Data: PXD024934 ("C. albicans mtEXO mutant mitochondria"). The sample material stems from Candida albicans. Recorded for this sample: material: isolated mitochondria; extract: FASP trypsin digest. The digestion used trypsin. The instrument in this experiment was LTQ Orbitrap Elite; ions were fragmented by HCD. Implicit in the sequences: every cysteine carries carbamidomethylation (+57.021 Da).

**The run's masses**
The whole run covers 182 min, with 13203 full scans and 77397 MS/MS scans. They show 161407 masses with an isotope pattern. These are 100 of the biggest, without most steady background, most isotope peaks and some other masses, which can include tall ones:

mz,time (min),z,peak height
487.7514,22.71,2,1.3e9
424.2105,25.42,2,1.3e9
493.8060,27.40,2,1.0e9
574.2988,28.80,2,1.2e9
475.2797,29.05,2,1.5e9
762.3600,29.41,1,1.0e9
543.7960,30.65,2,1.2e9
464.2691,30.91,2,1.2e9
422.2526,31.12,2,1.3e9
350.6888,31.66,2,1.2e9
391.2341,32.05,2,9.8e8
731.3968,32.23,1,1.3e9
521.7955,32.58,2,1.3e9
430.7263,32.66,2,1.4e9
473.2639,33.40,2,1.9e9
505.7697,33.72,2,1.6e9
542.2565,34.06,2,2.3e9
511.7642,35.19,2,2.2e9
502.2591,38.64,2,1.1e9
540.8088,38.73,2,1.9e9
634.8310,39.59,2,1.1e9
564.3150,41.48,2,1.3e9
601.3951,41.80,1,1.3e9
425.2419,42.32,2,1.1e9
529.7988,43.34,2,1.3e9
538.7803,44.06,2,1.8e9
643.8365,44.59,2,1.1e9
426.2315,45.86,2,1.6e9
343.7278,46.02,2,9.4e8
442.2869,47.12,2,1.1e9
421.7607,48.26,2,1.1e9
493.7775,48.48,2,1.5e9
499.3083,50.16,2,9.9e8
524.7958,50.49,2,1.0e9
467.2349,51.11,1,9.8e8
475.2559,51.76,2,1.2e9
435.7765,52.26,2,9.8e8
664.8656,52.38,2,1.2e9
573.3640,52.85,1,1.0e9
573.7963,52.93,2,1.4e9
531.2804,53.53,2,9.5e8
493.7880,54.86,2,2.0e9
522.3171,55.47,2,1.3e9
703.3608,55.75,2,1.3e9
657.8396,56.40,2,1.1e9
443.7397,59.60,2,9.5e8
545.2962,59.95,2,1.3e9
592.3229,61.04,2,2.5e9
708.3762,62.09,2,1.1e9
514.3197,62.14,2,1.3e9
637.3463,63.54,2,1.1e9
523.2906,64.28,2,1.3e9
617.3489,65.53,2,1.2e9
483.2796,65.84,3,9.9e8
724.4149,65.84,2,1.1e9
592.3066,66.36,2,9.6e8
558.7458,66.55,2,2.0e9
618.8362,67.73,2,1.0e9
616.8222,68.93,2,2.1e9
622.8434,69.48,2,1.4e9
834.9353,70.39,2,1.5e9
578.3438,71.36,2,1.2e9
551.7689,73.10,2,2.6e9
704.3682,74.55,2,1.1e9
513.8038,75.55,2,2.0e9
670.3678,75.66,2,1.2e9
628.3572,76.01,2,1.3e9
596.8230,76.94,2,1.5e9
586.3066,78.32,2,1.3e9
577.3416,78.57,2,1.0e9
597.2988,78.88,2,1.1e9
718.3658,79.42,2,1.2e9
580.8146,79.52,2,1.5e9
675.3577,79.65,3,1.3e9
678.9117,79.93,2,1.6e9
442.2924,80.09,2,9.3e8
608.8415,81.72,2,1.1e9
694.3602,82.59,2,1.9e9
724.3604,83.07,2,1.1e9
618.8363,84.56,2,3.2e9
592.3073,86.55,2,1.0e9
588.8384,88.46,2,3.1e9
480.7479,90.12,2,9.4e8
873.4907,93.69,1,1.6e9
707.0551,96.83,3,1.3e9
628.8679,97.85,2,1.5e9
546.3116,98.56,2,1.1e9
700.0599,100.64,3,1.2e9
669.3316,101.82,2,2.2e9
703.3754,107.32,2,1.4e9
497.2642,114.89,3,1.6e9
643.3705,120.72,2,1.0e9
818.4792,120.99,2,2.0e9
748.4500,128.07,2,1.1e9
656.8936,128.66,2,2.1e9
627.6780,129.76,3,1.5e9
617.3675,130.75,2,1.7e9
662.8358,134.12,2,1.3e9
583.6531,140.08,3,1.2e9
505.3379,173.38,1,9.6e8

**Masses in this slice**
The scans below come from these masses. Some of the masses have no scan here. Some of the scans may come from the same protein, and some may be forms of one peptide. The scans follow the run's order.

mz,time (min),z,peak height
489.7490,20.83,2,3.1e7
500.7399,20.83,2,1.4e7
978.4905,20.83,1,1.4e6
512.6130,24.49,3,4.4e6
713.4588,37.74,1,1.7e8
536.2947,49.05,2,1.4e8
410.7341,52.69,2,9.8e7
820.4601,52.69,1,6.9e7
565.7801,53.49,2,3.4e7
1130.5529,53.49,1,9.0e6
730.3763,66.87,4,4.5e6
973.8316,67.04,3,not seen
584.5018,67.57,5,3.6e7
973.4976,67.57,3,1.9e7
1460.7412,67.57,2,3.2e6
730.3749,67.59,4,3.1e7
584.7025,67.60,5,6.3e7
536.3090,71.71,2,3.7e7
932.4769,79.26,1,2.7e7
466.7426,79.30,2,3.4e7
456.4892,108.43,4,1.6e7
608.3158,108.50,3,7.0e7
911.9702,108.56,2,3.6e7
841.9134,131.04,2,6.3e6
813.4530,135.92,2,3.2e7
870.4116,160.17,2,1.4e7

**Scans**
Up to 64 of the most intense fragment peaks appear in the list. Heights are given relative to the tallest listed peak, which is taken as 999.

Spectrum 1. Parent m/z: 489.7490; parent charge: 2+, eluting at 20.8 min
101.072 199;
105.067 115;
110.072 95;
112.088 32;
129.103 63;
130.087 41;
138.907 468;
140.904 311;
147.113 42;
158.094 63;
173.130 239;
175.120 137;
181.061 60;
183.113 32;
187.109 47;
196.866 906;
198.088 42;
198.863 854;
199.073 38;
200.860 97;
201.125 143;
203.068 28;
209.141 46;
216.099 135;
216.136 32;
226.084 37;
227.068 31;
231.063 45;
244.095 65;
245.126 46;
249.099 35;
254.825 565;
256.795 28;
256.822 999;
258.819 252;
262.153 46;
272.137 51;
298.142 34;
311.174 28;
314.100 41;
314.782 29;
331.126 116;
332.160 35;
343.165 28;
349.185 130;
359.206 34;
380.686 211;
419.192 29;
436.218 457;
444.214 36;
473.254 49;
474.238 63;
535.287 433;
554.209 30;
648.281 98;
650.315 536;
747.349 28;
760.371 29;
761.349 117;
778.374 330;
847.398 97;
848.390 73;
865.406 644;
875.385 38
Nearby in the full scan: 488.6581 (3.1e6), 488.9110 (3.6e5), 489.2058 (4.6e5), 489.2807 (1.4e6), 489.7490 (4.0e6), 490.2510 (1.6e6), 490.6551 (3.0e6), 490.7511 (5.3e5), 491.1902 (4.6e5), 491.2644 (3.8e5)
Interpretation: ISQDVSSSR
Chance of being right: 99%
Source protein: Large ribosomal subunit protein uL24 (RPL26B, A0A1D8PCQ5)
Peak assignments: 175.120 y1 | 262.153 y2 | 349.185 y3 | 436.218 y4 | 535.287 y5 | 650.315 y6 | 778.374 y7 | 865.406 y8 | 201.125 b2 | 444.214 b4 | 158.094 y1-NH3 | 245.126 y2-NH3 | 332.160 y3-NH3 | 419.192 y4-NH3 | 760.371 y7-H2O | 761.349 y7-NH3 | 380.686 y7-H2O++ | 847.398 y8-H2O | 183.113 b2-H2O | 311.174 b3-H2O | 173.130 a2 | 331.126 internal SQD | 343.165 internal QDV | 101.072 immonium Q | 112.088 immonium R-NH3

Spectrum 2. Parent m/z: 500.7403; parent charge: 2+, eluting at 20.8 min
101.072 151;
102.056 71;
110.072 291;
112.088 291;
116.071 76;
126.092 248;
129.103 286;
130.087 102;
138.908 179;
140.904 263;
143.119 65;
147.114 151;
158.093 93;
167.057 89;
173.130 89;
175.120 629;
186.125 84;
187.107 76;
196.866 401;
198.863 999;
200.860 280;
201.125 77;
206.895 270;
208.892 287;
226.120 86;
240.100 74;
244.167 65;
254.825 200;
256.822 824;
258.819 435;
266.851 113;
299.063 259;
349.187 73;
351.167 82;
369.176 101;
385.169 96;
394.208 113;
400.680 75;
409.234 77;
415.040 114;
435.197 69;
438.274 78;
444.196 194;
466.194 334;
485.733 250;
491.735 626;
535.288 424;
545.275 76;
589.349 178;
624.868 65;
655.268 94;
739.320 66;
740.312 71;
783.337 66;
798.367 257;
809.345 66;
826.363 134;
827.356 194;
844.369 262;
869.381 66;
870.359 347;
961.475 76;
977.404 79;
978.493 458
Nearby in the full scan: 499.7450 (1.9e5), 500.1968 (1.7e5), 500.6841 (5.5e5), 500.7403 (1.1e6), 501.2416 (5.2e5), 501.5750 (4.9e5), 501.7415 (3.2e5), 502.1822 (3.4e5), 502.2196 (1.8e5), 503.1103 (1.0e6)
Relative to scan 1, the neutral mass is about 21.98 Da heavier. Shared peaks include that scan's b2, y1, y3 and y5. Moved by the same mass: that scan's b4 to 466.194.
Interpretation: ISQDVSSSR with a sodium ion in place of a proton (+21.982 Da) (unlocalised)
Chance of being right: 90%
Source protein: Large ribosomal subunit protein uL24 (RPL26B, A0A1D8PCQ5)
Peak assignments: 175.120 y1 | 349.187 y3 | 535.288 y5 | 400.680 y7++ | 444.196 y8++ | 201.125 b2 | 466.194 b4 | 739.320 b7 | 826.363 b8 | 158.093 y1-NH3 | 655.268 y6-NH3 | 783.337 y7-NH3 | 869.381 y8-H2O | 870.359 y8-NH3 | 435.197 y8-H2O++ | 809.345 b8-NH3 | 173.130 a2 | 798.367 a8 | 491.735 precursor-H2O++ | 101.072 immonium Q | 112.088 immonium R-NH3

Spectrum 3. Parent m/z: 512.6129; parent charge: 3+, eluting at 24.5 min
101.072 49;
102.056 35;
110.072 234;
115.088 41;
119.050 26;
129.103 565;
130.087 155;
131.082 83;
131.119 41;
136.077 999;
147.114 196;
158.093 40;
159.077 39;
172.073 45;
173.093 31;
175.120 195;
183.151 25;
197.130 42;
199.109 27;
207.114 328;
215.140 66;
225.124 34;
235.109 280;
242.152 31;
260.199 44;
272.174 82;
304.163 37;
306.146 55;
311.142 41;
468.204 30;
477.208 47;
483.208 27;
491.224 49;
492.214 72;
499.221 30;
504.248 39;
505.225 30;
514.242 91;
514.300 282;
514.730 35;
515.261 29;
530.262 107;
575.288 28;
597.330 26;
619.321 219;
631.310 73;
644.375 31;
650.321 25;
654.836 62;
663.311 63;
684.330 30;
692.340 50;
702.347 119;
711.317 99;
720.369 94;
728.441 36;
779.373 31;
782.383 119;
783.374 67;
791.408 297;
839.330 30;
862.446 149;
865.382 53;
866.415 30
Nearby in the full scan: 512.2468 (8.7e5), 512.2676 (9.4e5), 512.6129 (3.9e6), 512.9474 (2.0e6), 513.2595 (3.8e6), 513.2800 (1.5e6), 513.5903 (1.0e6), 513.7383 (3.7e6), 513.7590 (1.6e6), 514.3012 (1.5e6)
Interpretation: VKDEQAHNSGPLLK
Chance of being right: 90%
Source protein: Uncharacterized protein (PPR13, A0A1D8PEG5)
Peak assignments: 147.114 y1 | 260.199 y2 | 728.441 y7 | 654.836 y12++ | 129.103 y1-H2O | 130.087 y1-NH3 | 101.072 immonium Q | 102.056 immonium E | 110.072 immonium H

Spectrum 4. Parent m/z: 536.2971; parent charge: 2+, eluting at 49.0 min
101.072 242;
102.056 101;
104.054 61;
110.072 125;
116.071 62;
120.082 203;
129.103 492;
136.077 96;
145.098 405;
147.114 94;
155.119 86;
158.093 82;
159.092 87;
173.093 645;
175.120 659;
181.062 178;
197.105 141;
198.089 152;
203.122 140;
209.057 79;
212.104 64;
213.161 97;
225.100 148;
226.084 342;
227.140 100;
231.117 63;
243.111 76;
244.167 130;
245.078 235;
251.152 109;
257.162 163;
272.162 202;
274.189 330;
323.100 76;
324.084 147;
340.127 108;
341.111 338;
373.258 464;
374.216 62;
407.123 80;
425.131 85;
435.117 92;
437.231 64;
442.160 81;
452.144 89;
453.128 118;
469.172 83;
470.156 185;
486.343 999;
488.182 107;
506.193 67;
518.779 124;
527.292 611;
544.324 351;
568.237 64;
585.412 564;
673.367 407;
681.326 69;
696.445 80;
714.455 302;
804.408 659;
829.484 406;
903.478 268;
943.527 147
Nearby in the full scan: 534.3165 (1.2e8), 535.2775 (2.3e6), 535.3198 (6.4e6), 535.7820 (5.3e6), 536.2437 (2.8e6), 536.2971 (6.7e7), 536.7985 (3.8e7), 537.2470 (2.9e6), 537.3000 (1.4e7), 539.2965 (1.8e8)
Interpretation: QNDEVLVVR
Chance of being right: 99%
Source protein: Large ribosomal subunit protein uL24 (RPL26B, A0A1D8PCQ5)
Peak assignments: 175.120 y1 | 274.189 y2 | 373.258 y3 | 486.343 y4 | 585.412 y5 | 714.455 y6 | 829.484 y7 | 943.527 y8 | 243.111 b2 | 158.093 y1-NH3 | 257.162 y2-NH3 | 696.445 y6-H2O | 225.100 b2-H2O | 226.084 b2-NH3 | 340.127 b3-H2O | 341.111 b3-NH3 | 469.172 b4-H2O | 470.156 b4-NH3 | 568.237 b5-H2O | 681.326 b6-H2O | 101.072 a1 | 527.292 precursor-H2O++ | 213.161 internal VL | 245.078 internal DE | 102.056 immonium E

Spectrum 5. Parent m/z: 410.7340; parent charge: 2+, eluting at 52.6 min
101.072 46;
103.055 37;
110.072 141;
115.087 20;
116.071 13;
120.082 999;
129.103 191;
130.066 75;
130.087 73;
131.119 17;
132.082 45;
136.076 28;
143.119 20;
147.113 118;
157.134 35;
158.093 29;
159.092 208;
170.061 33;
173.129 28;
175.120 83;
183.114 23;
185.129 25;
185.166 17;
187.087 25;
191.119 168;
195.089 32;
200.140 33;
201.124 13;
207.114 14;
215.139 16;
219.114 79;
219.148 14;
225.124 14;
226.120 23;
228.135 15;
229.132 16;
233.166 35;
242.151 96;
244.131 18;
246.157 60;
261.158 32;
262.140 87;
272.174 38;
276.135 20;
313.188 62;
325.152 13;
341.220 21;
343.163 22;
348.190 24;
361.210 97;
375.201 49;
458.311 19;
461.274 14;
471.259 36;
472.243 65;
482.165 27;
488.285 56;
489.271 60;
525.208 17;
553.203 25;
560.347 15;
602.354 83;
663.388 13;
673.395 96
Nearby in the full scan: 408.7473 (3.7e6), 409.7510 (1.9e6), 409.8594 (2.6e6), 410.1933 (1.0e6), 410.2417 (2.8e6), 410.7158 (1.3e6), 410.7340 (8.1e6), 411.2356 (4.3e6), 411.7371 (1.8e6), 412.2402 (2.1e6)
Interpretation: FAIQVDK
Chance of being right: 99%
Source protein: Large ribosomal subunit protein uL24 (RPL26B, A0A1D8PCQ5)
Peak assignments: 147.113 y1 | 262.140 y2 | 361.210 y3 | 489.271 y4 | 602.354 y5 | 673.395 y6 | 219.114 b2 | 129.103 y1-H2O | 130.087 y1-NH3 | 244.131 y2-H2O | 471.259 y4-H2O | 472.243 y4-NH3 | 191.119 a2 | 157.134 internal AI-CO | 185.129 internal AI | 200.140 internal QV-CO | 228.135 internal QV | 242.151 internal IQ | 313.188 internal AIQ | 341.220 internal IQV | 343.163 internal QVD | 101.072 immonium Q | 120.082 immonium F

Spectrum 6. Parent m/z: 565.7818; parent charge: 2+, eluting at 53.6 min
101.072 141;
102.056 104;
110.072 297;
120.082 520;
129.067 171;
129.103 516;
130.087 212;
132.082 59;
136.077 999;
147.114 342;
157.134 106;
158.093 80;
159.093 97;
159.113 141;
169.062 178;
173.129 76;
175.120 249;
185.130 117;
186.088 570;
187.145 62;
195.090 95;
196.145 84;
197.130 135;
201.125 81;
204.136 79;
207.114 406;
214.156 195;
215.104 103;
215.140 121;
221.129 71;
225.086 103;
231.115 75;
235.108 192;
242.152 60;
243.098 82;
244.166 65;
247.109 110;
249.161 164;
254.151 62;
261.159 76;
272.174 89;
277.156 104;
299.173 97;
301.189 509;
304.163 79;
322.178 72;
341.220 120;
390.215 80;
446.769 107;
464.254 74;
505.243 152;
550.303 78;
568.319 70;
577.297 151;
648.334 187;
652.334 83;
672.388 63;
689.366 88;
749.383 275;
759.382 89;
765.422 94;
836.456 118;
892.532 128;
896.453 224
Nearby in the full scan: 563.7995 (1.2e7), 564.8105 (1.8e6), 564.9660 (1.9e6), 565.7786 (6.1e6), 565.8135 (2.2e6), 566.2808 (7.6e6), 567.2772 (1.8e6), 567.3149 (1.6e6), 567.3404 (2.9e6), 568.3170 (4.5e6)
Interpretation: AYFTASSVER
Chance of being right: 99%
Source protein: Large ribosomal subunit protein uL24 (RPL26B, A0A1D8PCQ5)
Peak assignments: 175.120 y1 | 304.163 y2 | 577.297 y5 | 648.334 y6 | 749.383 y7 | 896.453 y8 | 235.108 b2 | 158.093 y1-NH3 | 207.114 a2 | 102.056 immonium E | 120.082 immonium F | 136.077 immonium Y

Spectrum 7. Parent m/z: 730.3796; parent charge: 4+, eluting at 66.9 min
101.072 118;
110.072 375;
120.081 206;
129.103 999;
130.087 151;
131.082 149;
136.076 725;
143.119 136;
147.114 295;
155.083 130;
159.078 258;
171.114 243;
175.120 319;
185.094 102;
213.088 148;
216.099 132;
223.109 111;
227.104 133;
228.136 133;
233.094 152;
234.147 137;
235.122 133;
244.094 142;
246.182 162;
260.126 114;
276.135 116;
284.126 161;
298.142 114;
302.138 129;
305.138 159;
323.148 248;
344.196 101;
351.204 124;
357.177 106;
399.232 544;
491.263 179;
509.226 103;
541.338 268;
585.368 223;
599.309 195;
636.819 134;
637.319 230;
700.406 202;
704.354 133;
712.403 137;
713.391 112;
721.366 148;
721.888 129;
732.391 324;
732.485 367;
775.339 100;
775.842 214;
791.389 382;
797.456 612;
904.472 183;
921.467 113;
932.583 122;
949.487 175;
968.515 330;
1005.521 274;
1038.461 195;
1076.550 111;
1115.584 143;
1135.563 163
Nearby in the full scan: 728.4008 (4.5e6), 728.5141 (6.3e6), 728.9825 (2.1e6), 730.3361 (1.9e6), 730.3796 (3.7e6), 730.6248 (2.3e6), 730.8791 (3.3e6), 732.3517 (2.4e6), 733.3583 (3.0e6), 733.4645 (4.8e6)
Interpretation: SATPGSSTSIPHPHVTSADYKPPVTIDR
Chance of being right: 90%
Source protein: Uncharacterized protein (CAALFM_C404130WA, Q5A5V4)
Peak assignments: 175.120 y1 | 700.406 y6 | 797.456 y7 | 399.232 y7++ | 599.309 y16+++ | 1115.584 y20++ | 159.078 b2 | 260.126 b3 | 357.177 b4 | 131.082 a2 | 110.072 immonium H | 136.076 immonium Y

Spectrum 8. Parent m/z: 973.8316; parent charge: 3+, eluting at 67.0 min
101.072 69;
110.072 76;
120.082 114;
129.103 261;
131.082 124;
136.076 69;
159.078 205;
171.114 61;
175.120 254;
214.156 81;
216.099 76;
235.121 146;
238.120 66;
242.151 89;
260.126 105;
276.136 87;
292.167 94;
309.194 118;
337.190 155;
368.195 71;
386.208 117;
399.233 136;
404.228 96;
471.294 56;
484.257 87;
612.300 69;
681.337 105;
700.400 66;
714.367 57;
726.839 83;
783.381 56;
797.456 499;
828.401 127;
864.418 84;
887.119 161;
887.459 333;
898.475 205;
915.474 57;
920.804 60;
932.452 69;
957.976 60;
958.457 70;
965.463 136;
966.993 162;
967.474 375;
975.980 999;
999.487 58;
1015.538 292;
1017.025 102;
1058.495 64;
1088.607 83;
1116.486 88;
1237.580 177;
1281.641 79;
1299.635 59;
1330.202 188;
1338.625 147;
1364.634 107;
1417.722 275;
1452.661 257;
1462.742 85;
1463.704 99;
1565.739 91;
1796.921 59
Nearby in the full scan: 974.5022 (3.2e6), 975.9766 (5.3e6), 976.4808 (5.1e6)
Interpretation: SATPGSSTSIPHPHVTSADYKPPVTIDR as its M+1 isotope
Chance of being right: 90%
Source protein: Uncharacterized protein (CAALFM_C404130WA, Q5A5V4)
Peak assignments: 175.120 y1 | 700.400 y6 | 797.456 y7 | 399.233 y7++ | 1088.607 y9 | 1462.742 y13 | 898.475 y16++ | 966.993 y17++ | 1015.538 y18++ | 1281.641 y24++ | 1330.202 y25++ | 920.804 y26+++ | 159.078 b2 | 260.126 b3 | 386.208 y3-NH3 | 957.976 y17-H2O++ | 131.082 a2 | 967.474 precursor-H2O+++ | 110.072 immonium H | 136.076 immonium Y

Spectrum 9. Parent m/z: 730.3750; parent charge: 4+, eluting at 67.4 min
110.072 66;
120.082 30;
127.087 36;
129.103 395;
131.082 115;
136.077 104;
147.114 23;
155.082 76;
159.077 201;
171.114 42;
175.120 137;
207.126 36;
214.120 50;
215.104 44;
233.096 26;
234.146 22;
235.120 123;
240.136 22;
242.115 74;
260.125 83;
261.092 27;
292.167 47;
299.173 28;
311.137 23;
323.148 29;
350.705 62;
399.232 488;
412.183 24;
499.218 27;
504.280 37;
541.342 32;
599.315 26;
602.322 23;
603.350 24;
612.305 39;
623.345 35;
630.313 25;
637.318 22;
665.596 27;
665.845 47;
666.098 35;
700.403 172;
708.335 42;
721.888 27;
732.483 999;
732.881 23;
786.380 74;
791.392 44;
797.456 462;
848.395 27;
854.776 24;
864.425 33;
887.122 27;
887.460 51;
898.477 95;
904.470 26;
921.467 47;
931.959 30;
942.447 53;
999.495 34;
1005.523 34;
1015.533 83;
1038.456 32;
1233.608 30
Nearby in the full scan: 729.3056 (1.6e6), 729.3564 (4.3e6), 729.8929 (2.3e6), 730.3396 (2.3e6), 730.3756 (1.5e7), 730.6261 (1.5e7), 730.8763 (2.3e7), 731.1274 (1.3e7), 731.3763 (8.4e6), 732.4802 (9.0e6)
Same precursor as scan 7. Shared peaks include that scan's b2, b3, y1, y6, y7, y7++ and y16+++.
Interpretation: SATPGSSTSIPHPHVTSADYKPPVTIDR
Chance of being right: 90%
Source protein: Uncharacterized protein (CAALFM_C404130WA, Q5A5V4)
Peak assignments: 175.120 y1 | 504.280 y4 | 603.350 y5 | 700.403 y6 | 350.705 y6++ | 797.456 y7 | 399.232 y7++ | 602.322 y10++ | 898.477 y16++ | 599.315 y16+++ | 1015.533 y18++ | 854.776 y24+++ | 887.122 y25+++ | 665.596 y25++++ | 159.077 b2 | 260.125 b3 | 242.115 b3-H2O | 131.082 a2 | 127.087 internal PG-CO | 155.082 internal PG | 207.126 internal PH-CO | 235.120 internal PH | 292.167 internal YK | 623.345 internal PPVTID | 110.072 immonium H | 136.077 immonium Y | 665.845 y25++++ iso1 | 666.098 y25++++ iso2 | 887.460 y25+++ iso1

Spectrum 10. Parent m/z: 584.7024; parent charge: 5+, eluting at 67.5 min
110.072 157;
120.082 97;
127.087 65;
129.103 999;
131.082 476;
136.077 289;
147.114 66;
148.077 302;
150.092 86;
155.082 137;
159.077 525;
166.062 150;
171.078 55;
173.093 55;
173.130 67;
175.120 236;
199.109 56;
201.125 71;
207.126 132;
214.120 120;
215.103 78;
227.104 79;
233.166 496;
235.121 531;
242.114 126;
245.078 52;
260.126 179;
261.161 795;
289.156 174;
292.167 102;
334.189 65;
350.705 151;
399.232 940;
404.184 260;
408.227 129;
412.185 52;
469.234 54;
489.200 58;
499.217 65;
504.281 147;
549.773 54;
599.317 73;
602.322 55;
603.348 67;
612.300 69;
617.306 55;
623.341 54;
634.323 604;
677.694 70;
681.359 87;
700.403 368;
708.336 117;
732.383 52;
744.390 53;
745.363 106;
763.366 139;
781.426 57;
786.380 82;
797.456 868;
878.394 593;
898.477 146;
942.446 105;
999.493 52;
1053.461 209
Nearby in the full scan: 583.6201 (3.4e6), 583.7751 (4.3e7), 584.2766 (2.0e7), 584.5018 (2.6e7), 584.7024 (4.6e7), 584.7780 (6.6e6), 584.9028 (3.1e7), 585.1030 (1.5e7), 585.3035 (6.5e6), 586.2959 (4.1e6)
Interpretation: SATPGSSTSIPHPHVTSADYKPPVTIDR as its M+1 isotope
Chance of being right: 90%
Source protein: Uncharacterized protein (CAALFM_C404130WA, Q5A5V4)
Peak assignments: 175.120 y1 | 504.281 y4 | 603.348 y5 | 700.403 y6 | 350.705 y6++ | 797.456 y7 | 399.232 y7++ | 602.322 y10++ | 681.359 y12++ | 781.426 y14++ | 898.477 y16++ | 599.317 y16+++ | 159.077 b2 | 260.126 b3 | 242.114 b3-H2O | 131.082 a2 | 334.189 internal PHV | 469.234 internal PHPH | 623.341 internal PPVTID | 110.072 immonium H | 136.077 immonium Y

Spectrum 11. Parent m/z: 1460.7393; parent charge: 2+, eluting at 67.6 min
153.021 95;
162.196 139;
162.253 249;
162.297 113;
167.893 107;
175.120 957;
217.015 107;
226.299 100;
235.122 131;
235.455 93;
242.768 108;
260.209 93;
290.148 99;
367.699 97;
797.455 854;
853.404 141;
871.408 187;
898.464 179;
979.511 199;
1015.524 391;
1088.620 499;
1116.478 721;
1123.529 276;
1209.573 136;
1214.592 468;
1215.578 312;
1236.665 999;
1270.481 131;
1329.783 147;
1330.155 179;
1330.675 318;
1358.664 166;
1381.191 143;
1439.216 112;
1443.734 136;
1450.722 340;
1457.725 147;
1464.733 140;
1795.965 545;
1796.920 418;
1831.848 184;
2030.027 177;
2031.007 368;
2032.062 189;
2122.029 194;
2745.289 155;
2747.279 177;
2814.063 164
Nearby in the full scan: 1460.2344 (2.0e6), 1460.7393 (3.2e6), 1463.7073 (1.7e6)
Interpretation: SATPGSSTSIPHPHVTSADYKPPVTIDR as its M+2 isotope
Chance of being right: 90%
Source protein: Uncharacterized protein (CAALFM_C404130WA, Q5A5V4)
Peak assignments: 175.120 y1 | 290.148 y2 | 797.455 y7 | 1088.620 y9 | 1795.965 y16 | 898.464 y16++ | 2030.027 y18 | 1015.524 y18++ | 1330.155 y25++ | 1123.529 b12 | 2122.029 b21 | 871.408 b10-H2O | 1450.722 precursor-H2O++

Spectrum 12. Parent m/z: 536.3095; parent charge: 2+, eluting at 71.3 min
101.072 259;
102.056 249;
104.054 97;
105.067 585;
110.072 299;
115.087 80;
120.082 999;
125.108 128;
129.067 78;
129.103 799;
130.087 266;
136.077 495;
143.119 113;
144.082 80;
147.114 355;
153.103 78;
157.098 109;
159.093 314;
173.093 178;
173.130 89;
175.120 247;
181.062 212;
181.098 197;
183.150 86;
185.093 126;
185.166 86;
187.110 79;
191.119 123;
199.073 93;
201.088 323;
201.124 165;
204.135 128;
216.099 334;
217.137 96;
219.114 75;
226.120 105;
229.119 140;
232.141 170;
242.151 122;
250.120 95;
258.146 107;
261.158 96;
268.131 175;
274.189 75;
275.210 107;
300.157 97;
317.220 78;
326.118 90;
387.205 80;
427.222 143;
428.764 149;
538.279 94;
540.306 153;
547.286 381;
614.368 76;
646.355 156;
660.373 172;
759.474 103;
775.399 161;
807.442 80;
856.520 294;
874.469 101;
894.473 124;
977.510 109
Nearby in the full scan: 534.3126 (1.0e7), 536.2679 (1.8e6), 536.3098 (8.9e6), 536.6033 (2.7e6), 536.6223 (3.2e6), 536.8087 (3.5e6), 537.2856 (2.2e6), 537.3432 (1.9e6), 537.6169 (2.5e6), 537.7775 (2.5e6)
Interpretation: SQPSIELLGK
Chance of being right: 99%
Source protein: Uncharacterized protein (CAALFM_C404130WA, Q5A5V4)
Peak assignments: 147.114 y1 | 204.135 y2 | 317.220 y3 | 856.520 y8 | 428.764 y8++ | 216.099 b2 | 129.103 y1-H2O | 130.087 y1-NH3 | 187.110 y2-NH3 | 199.073 b2-NH3 | 101.072 immonium Q | 102.056 immonium E

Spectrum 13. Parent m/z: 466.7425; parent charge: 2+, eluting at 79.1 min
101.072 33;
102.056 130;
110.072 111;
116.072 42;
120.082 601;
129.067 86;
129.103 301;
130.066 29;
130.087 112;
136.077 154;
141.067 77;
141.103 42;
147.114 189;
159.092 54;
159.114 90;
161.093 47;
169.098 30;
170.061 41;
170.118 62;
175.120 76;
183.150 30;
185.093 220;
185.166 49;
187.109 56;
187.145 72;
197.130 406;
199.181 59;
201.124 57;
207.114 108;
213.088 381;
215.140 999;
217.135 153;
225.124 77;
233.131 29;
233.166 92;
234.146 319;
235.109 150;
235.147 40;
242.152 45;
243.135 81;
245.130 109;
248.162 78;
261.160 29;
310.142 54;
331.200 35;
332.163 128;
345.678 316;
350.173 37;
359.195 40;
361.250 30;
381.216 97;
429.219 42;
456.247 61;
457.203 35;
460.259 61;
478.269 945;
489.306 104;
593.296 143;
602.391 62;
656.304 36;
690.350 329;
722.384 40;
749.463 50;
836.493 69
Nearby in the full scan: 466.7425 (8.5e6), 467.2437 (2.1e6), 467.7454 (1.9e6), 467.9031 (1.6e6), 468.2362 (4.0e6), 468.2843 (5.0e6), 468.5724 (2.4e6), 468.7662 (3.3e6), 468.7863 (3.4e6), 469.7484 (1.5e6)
Interpretation: ELPDPFSK
Chance of being right: 99%
Source protein: Uncharacterized protein (CAALFM_C404130WA, Q5A5V4)
Peak assignments: 147.114 y1 | 234.146 y2 | 381.216 y3 | 478.269 y4 | 593.296 y5 | 690.350 y6 | 345.678 y6++ | 243.135 b2 | 129.103 y1-H2O | 130.087 y1-NH3 | 460.259 y4-H2O | 225.124 b2-H2O | 102.056 a1 | 215.140 a2 | 185.093 internal PD-CO | 207.114 internal FS-CO | 213.088 internal PD | 217.135 internal PF-CO | 235.109 internal FS | 245.130 internal PF | 310.142 internal PDP | 332.163 internal PFS | 120.082 immonium F

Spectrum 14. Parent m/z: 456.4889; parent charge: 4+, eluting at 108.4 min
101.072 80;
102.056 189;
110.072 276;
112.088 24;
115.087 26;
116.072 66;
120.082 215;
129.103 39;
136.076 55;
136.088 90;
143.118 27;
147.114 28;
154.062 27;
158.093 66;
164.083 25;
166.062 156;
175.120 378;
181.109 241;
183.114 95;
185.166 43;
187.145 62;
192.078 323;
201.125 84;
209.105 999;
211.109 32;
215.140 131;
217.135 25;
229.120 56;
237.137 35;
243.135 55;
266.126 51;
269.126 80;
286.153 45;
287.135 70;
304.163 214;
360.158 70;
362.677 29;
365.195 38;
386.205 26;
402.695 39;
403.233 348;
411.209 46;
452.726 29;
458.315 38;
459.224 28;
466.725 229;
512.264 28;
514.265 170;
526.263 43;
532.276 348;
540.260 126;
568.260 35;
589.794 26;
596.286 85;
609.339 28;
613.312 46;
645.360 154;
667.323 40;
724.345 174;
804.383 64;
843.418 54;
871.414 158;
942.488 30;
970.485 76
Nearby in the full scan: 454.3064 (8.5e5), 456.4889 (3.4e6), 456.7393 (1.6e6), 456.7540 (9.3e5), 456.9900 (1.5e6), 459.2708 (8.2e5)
Interpretation: AHPFDVHQFVLEVER
Chance of being right: 99%
Source protein: Uncharacterized protein (CAALFM_C404130WA, Q5A5V4)
Peak assignments: 175.120 y1 | 304.163 y2 | 403.233 y3 | 532.276 y4 | 645.360 y5 | 209.105 b2 | 568.260 b5 | 667.323 b6 | 804.383 b7 | 402.695 b7++ | 466.725 b8++ | 540.260 b9++ | 589.794 b10++ | 158.093 y1-NH3 | 286.153 y2-H2O | 287.135 y2-NH3 | 514.265 y4-H2O | 181.109 a2 | 201.125 internal EV-CO | 211.109 internal EV-H2O | 215.140 internal LE-CO | 229.120 internal EV | 237.137 internal VH | 243.135 internal LE | 266.126 internal HQ | 360.158 internal PFD | 365.195 internal VHQ | 459.224 internal PFDV | 512.264 internal VHQF | 596.286 internal PFDVH | 724.345 internal PFDVHQ | 101.072 immonium Q | 102.056 immonium E | 110.072 immonium H | 112.088 immonium R-NH3 | 120.082 immonium F

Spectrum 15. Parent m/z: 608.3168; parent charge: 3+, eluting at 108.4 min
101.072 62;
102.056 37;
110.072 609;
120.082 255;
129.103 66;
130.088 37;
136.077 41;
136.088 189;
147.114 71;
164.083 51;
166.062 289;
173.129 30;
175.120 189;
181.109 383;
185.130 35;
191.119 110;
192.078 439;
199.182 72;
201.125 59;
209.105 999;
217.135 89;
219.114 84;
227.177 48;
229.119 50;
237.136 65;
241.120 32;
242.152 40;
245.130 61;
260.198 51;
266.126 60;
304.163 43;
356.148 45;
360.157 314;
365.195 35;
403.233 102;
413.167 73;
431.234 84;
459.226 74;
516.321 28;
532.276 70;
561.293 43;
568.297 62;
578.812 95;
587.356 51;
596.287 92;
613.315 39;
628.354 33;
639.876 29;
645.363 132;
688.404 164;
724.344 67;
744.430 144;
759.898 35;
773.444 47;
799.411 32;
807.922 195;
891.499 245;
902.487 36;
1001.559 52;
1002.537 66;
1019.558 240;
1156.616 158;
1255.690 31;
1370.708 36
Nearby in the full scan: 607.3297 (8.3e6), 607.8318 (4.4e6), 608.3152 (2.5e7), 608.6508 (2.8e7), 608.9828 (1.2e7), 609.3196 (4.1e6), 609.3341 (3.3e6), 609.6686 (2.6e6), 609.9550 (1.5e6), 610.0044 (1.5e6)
The same neutral mass as scan 14, at another charge and at about the same time. Recurring here: that scan's b2, y1, y2, y3, y4 and y5.
Interpretation: AHPFDVHQFVLEVER
Chance of being right: 99%
Source protein: Uncharacterized protein (CAALFM_C404130WA, Q5A5V4)
Peak assignments: 175.120 y1 | 304.163 y2 | 403.233 y3 | 532.276 y4 | 645.363 y5 | 744.430 y6 | 891.499 y7 | 1019.558 y8 | 1156.616 y9 | 578.812 y9++ | 1255.690 y10 | 1370.708 y11 | 807.922 y13++ | 209.105 b2 | 1002.537 y8-NH3 | 799.411 y13-NH3++ | 181.109 a2 | 201.125 internal EV-CO | 217.135 internal PF-CO | 229.119 internal EV | 237.136 internal VH | 245.130 internal PF | 266.126 internal HQ | 360.157 internal PFD | 365.195 internal VHQ | 459.226 internal PFDV | 596.287 internal PFDVH | 724.344 internal PFDVHQ | 101.072 immonium Q | 102.056 immonium E | 110.072 immonium H | 120.082 immonium F

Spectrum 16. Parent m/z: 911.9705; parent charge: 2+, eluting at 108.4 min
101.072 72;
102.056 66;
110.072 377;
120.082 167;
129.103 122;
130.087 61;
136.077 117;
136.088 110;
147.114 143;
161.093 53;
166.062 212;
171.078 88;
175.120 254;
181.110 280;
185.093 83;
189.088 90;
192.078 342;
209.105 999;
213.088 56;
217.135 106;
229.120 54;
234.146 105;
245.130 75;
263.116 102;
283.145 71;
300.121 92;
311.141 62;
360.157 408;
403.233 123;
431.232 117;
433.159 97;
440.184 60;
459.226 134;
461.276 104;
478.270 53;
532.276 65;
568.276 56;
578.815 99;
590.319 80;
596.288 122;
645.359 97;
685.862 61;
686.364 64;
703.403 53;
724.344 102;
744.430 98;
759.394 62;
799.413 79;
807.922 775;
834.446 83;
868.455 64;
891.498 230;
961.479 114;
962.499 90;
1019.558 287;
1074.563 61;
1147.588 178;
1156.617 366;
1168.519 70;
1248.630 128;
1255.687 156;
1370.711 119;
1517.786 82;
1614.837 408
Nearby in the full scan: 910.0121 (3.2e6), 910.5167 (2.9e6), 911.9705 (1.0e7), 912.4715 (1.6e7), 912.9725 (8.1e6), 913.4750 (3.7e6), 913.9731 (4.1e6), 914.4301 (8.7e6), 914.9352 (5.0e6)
Same neutral mass as scan 14, in a different charge state and at about the same time. Shared peaks include scan 14's b2, y1, y3, y4 and y5.
Interpretation: AHPFDVHQFVLEVER
Chance of being right: 99%
Source protein: Uncharacterized protein (CAALFM_C404130WA, Q5A5V4)
Peak assignments: 175.120 y1 | 403.233 y3 | 532.276 y4 | 645.359 y5 | 744.430 y6 | 891.498 y7 | 1019.558 y8 | 1156.617 y9 | 578.815 y9++ | 1255.687 y10 | 1370.711 y11 | 685.862 y11++ | 1517.786 y12 | 759.394 y12++ | 1614.837 y13 | 807.922 y13++ | 209.105 b2 | 799.413 y13-NH3++ | 181.110 a2 | 217.135 internal PF-CO | 229.120 internal EV | 245.130 internal PF | 360.157 internal PFD | 459.226 internal PFDV | 596.288 internal PFDVH | 724.344 internal PFDVHQ | 101.072 immonium Q | 102.056 immonium E | 110.072 immonium H | 120.082 immonium F | 686.364 y11++ iso1

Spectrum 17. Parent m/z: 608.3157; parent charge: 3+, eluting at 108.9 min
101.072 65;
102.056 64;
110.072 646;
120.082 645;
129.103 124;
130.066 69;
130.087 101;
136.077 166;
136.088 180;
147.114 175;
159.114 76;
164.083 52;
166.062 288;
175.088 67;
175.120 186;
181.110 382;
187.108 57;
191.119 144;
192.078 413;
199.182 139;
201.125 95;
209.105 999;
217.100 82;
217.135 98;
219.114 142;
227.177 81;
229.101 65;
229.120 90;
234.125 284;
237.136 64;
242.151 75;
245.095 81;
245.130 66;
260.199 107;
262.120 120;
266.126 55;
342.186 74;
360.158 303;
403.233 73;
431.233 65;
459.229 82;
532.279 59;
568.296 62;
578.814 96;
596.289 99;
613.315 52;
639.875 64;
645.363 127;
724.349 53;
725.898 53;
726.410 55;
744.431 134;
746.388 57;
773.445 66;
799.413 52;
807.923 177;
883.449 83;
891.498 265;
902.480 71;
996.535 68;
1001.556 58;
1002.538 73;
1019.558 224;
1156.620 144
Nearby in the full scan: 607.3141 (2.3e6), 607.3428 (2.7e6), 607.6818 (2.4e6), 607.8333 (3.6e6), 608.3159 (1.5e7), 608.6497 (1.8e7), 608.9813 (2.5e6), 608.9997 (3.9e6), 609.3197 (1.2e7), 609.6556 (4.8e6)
Same neutral mass as scan 16, at another charge. Shared peaks include scan 16's y4, y5, y6, y7, y8, y9, y9++ and y13++.
Interpretation: AHPFDVHQFVLEVER
Chance of being right: 99%
Source protein: Uncharacterized protein (CAALFM_C404130WA, Q5A5V4)
Peak assignments: 175.120 y1 | 403.233 y3 | 532.279 y4 | 645.363 y5 | 744.431 y6 | 891.498 y7 | 1019.558 y8 | 1156.620 y9 | 578.814 y9++ | 807.923 y13++ | 209.105 b2 | 1001.556 y8-H2O | 1002.538 y8-NH3 | 799.413 y13-NH3++ | 181.110 a2 | 201.125 internal EV-CO | 217.135 internal PF-CO | 229.120 internal EV | 237.136 internal VH | 245.130 internal PF | 266.126 internal HQ | 360.158 internal PFD | 459.229 internal PFDV | 596.289 internal PFDVH | 724.349 internal PFDVHQ | 101.072 immonium Q | 102.056 immonium E | 110.072 immonium H | 120.082 immonium F

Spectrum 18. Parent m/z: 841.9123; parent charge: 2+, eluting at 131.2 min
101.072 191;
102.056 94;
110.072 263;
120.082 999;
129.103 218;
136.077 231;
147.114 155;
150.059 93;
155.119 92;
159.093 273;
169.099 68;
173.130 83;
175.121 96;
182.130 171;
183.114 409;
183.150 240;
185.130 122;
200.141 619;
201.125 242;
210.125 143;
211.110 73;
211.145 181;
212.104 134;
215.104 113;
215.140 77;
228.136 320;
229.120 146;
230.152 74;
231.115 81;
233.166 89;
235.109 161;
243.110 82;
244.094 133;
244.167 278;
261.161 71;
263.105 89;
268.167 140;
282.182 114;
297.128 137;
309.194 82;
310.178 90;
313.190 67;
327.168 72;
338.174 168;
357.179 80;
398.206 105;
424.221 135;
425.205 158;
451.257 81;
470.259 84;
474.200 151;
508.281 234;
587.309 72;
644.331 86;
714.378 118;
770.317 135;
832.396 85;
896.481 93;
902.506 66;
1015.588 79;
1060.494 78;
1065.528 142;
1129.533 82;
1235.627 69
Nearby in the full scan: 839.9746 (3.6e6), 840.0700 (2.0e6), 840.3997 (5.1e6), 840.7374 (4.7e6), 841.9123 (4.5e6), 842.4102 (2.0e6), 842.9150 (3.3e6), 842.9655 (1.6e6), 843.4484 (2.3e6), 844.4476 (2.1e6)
Interpretation: QVVDLTKEPNFDFM
Chance of being right: 90%
Source protein: Uncharacterized protein (CAALFM_C404130WA, Q5A5V4)
Peak assignments: 150.059 y1 | 297.128 y2 | 770.317 y6 | 228.136 b2 | 210.125 b2-H2O | 211.110 b2-NH3 | 309.194 b3-H2O | 310.178 b3-NH3 | 424.221 b4-H2O | 425.205 b4-NH3 | 896.481 b8-NH3 | 101.072 a1 | 200.141 a2 | 474.200 internal PNFD | 102.056 immonium E | 120.082 immonium F

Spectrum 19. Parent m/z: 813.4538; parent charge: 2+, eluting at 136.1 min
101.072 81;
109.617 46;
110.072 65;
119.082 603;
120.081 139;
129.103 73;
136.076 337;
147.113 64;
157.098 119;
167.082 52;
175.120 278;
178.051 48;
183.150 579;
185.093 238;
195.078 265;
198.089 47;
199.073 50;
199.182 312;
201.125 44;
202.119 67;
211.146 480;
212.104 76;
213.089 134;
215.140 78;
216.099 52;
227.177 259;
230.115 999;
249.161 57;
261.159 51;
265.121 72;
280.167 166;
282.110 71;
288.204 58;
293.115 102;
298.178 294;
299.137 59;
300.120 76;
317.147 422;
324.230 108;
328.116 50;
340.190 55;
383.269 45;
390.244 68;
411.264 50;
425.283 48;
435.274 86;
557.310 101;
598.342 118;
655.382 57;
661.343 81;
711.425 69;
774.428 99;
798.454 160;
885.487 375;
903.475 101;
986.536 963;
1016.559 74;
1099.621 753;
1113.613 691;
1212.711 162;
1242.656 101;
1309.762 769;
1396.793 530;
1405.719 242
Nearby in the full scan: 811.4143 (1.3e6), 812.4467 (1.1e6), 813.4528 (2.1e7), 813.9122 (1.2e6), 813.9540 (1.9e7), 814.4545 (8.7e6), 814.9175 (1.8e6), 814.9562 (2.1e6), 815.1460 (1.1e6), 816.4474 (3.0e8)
Interpretation: TQSPIITSSLYFLR
Chance of being right: 99%
Source protein: Uncharacterized protein (CAALFM_C404130WA, Q5A5V4)
Peak assignments: 175.120 y1 | 288.204 y2 | 435.274 y3 | 598.342 y4 | 711.425 y5 | 798.454 y6 | 885.487 y7 | 986.536 y8 | 1099.621 y9 | 1212.711 y10 | 1309.762 y11 | 655.382 y11++ | 1396.793 y12 | 230.115 b2 | 317.147 b3 | 212.104 b2-H2O | 213.089 b2-NH3 | 299.137 b3-H2O | 300.120 b3-NH3 | 202.119 a2 | 157.098 internal SP-CO | 167.082 internal SP-H2O | 183.150 internal PI-CO | 185.093 internal SP | 198.089 internal QS-H2O | 199.182 internal II-CO | 201.125 internal SL | 211.146 internal PI | 215.140 internal IT | 216.099 internal QS | 227.177 internal II | 280.167 internal SPI-H2O | 298.178 internal SPI | 324.230 internal PII | 411.264 internal SPII | 101.072 immonium Q | 120.081 immonium F | 136.076 immonium Y

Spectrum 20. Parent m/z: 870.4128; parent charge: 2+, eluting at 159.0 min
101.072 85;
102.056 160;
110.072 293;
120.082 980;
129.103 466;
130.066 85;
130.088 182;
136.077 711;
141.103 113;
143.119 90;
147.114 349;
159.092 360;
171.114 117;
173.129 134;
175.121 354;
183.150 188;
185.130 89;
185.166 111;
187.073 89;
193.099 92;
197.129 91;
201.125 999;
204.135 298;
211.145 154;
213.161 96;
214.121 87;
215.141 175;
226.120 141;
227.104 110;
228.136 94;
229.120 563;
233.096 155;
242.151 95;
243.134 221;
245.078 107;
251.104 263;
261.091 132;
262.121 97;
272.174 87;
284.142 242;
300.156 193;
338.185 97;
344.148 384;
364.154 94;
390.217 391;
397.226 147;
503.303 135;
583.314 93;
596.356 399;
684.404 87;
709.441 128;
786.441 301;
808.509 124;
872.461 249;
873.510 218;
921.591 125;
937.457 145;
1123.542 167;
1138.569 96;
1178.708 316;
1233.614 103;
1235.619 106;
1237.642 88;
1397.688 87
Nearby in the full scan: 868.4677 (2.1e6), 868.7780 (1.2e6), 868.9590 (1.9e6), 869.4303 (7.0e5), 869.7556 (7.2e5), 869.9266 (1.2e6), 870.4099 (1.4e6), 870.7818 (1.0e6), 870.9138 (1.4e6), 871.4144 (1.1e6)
Interpretation: DIDYSSSWPWIWGK
Chance of being right: 99%
Source protein: Uncharacterized protein (CAALFM_C404130WA, Q5A5V4)
Peak assignments: 147.114 y1 | 204.135 y2 | 390.217 y3 | 503.303 y4 | 786.441 y6 | 1233.614 y10 | 229.120 b2 | 344.148 b3 | 129.103 y1-H2O | 130.088 y1-NH3 | 201.125 a2 | 397.226 internal PWI | 136.077 immonium Y | 159.092 immonium W

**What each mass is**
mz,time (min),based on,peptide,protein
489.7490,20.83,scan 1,ISQDVSSSR,RPL26B
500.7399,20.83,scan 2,ISQDVSSSR with a sodium ion in place of a proton (+21.982 Da); the site is not settled,RPL26B
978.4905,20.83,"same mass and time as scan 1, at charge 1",ISQDVSSSR,RPL26B
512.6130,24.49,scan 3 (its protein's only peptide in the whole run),VKDEQAHNSGPLLK,PPR13 (rests on one peptide)
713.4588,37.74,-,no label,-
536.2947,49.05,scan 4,QNDEVLVVR,RPL26B
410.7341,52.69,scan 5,FAIQVDK,RPL26B
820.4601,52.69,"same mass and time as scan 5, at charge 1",FAIQVDK,RPL26B
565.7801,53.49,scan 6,AYFTASSVER,RPL26B
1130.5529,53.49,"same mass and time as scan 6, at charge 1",AYFTASSVER,RPL26B
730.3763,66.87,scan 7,SATPGSSTSIPHPHVTSADYKPPVTIDR,Uncharacterized protein (Q5A5V4)
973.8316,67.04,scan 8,SATPGSSTSIPHPHVTSADYKPPVTIDR as its M+1 isotope,Uncharacterized protein (Q5A5V4)
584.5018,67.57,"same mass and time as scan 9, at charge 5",SATPGSSTSIPHPHVTSADYKPPVTIDR,Uncharacterized protein (Q5A5V4)
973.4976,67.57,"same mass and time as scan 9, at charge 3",SATPGSSTSIPHPHVTSADYKPPVTIDR,Uncharacterized protein (Q5A5V4)
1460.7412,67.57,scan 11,SATPGSSTSIPHPHVTSADYKPPVTIDR as its M+2 isotope,Uncharacterized protein (Q5A5V4)
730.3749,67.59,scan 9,SATPGSSTSIPHPHVTSADYKPPVTIDR,Uncharacterized protein (Q5A5V4)
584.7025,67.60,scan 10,SATPGSSTSIPHPHVTSADYKPPVTIDR as its M+1 isotope,Uncharacterized protein (Q5A5V4)
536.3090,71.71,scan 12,SQPSIELLGK,Uncharacterized protein (Q5A5V4)
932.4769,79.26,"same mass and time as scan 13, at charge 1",ELPDPFSK,Uncharacterized protein (Q5A5V4)
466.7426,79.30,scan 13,ELPDPFSK,Uncharacterized protein (Q5A5V4)
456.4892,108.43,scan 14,AHPFDVHQFVLEVER,Uncharacterized protein (Q5A5V4)
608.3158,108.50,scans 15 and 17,AHPFDVHQFVLEVER,Uncharacterized protein (Q5A5V4)
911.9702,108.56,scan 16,AHPFDVHQFVLEVER,Uncharacterized protein (Q5A5V4)
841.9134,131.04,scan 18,QVVDLTKEPNFDFM,Uncharacterized protein (Q5A5V4)
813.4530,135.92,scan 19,TQSPIITSSLYFLR,Uncharacterized protein (Q5A5V4)
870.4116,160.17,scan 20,DIDYSSSWPWIWGK,Uncharacterized protein (Q5A5V4)

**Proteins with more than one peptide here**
- Scans 1, 2, 4, 5 and 6: 4 peptides of Large ribosomal subunit protein uL24 (RPL26B, A0A1D8PCQ5). These scans cover residues 4-12, 18-27, 52-60 and 78-84 of its 127 residues.
- Scans 7, 8, 9, 10, 11, 12, 13, 14, 15, 16, 17, 18, 19 and 20: 7 peptides of Uncharacterized protein (CAALFM_C404130WA, Q5A5V4). These scans cover residues 54-89, 117-130, 132-155, 188-202 and 207-220 of its 220 residues.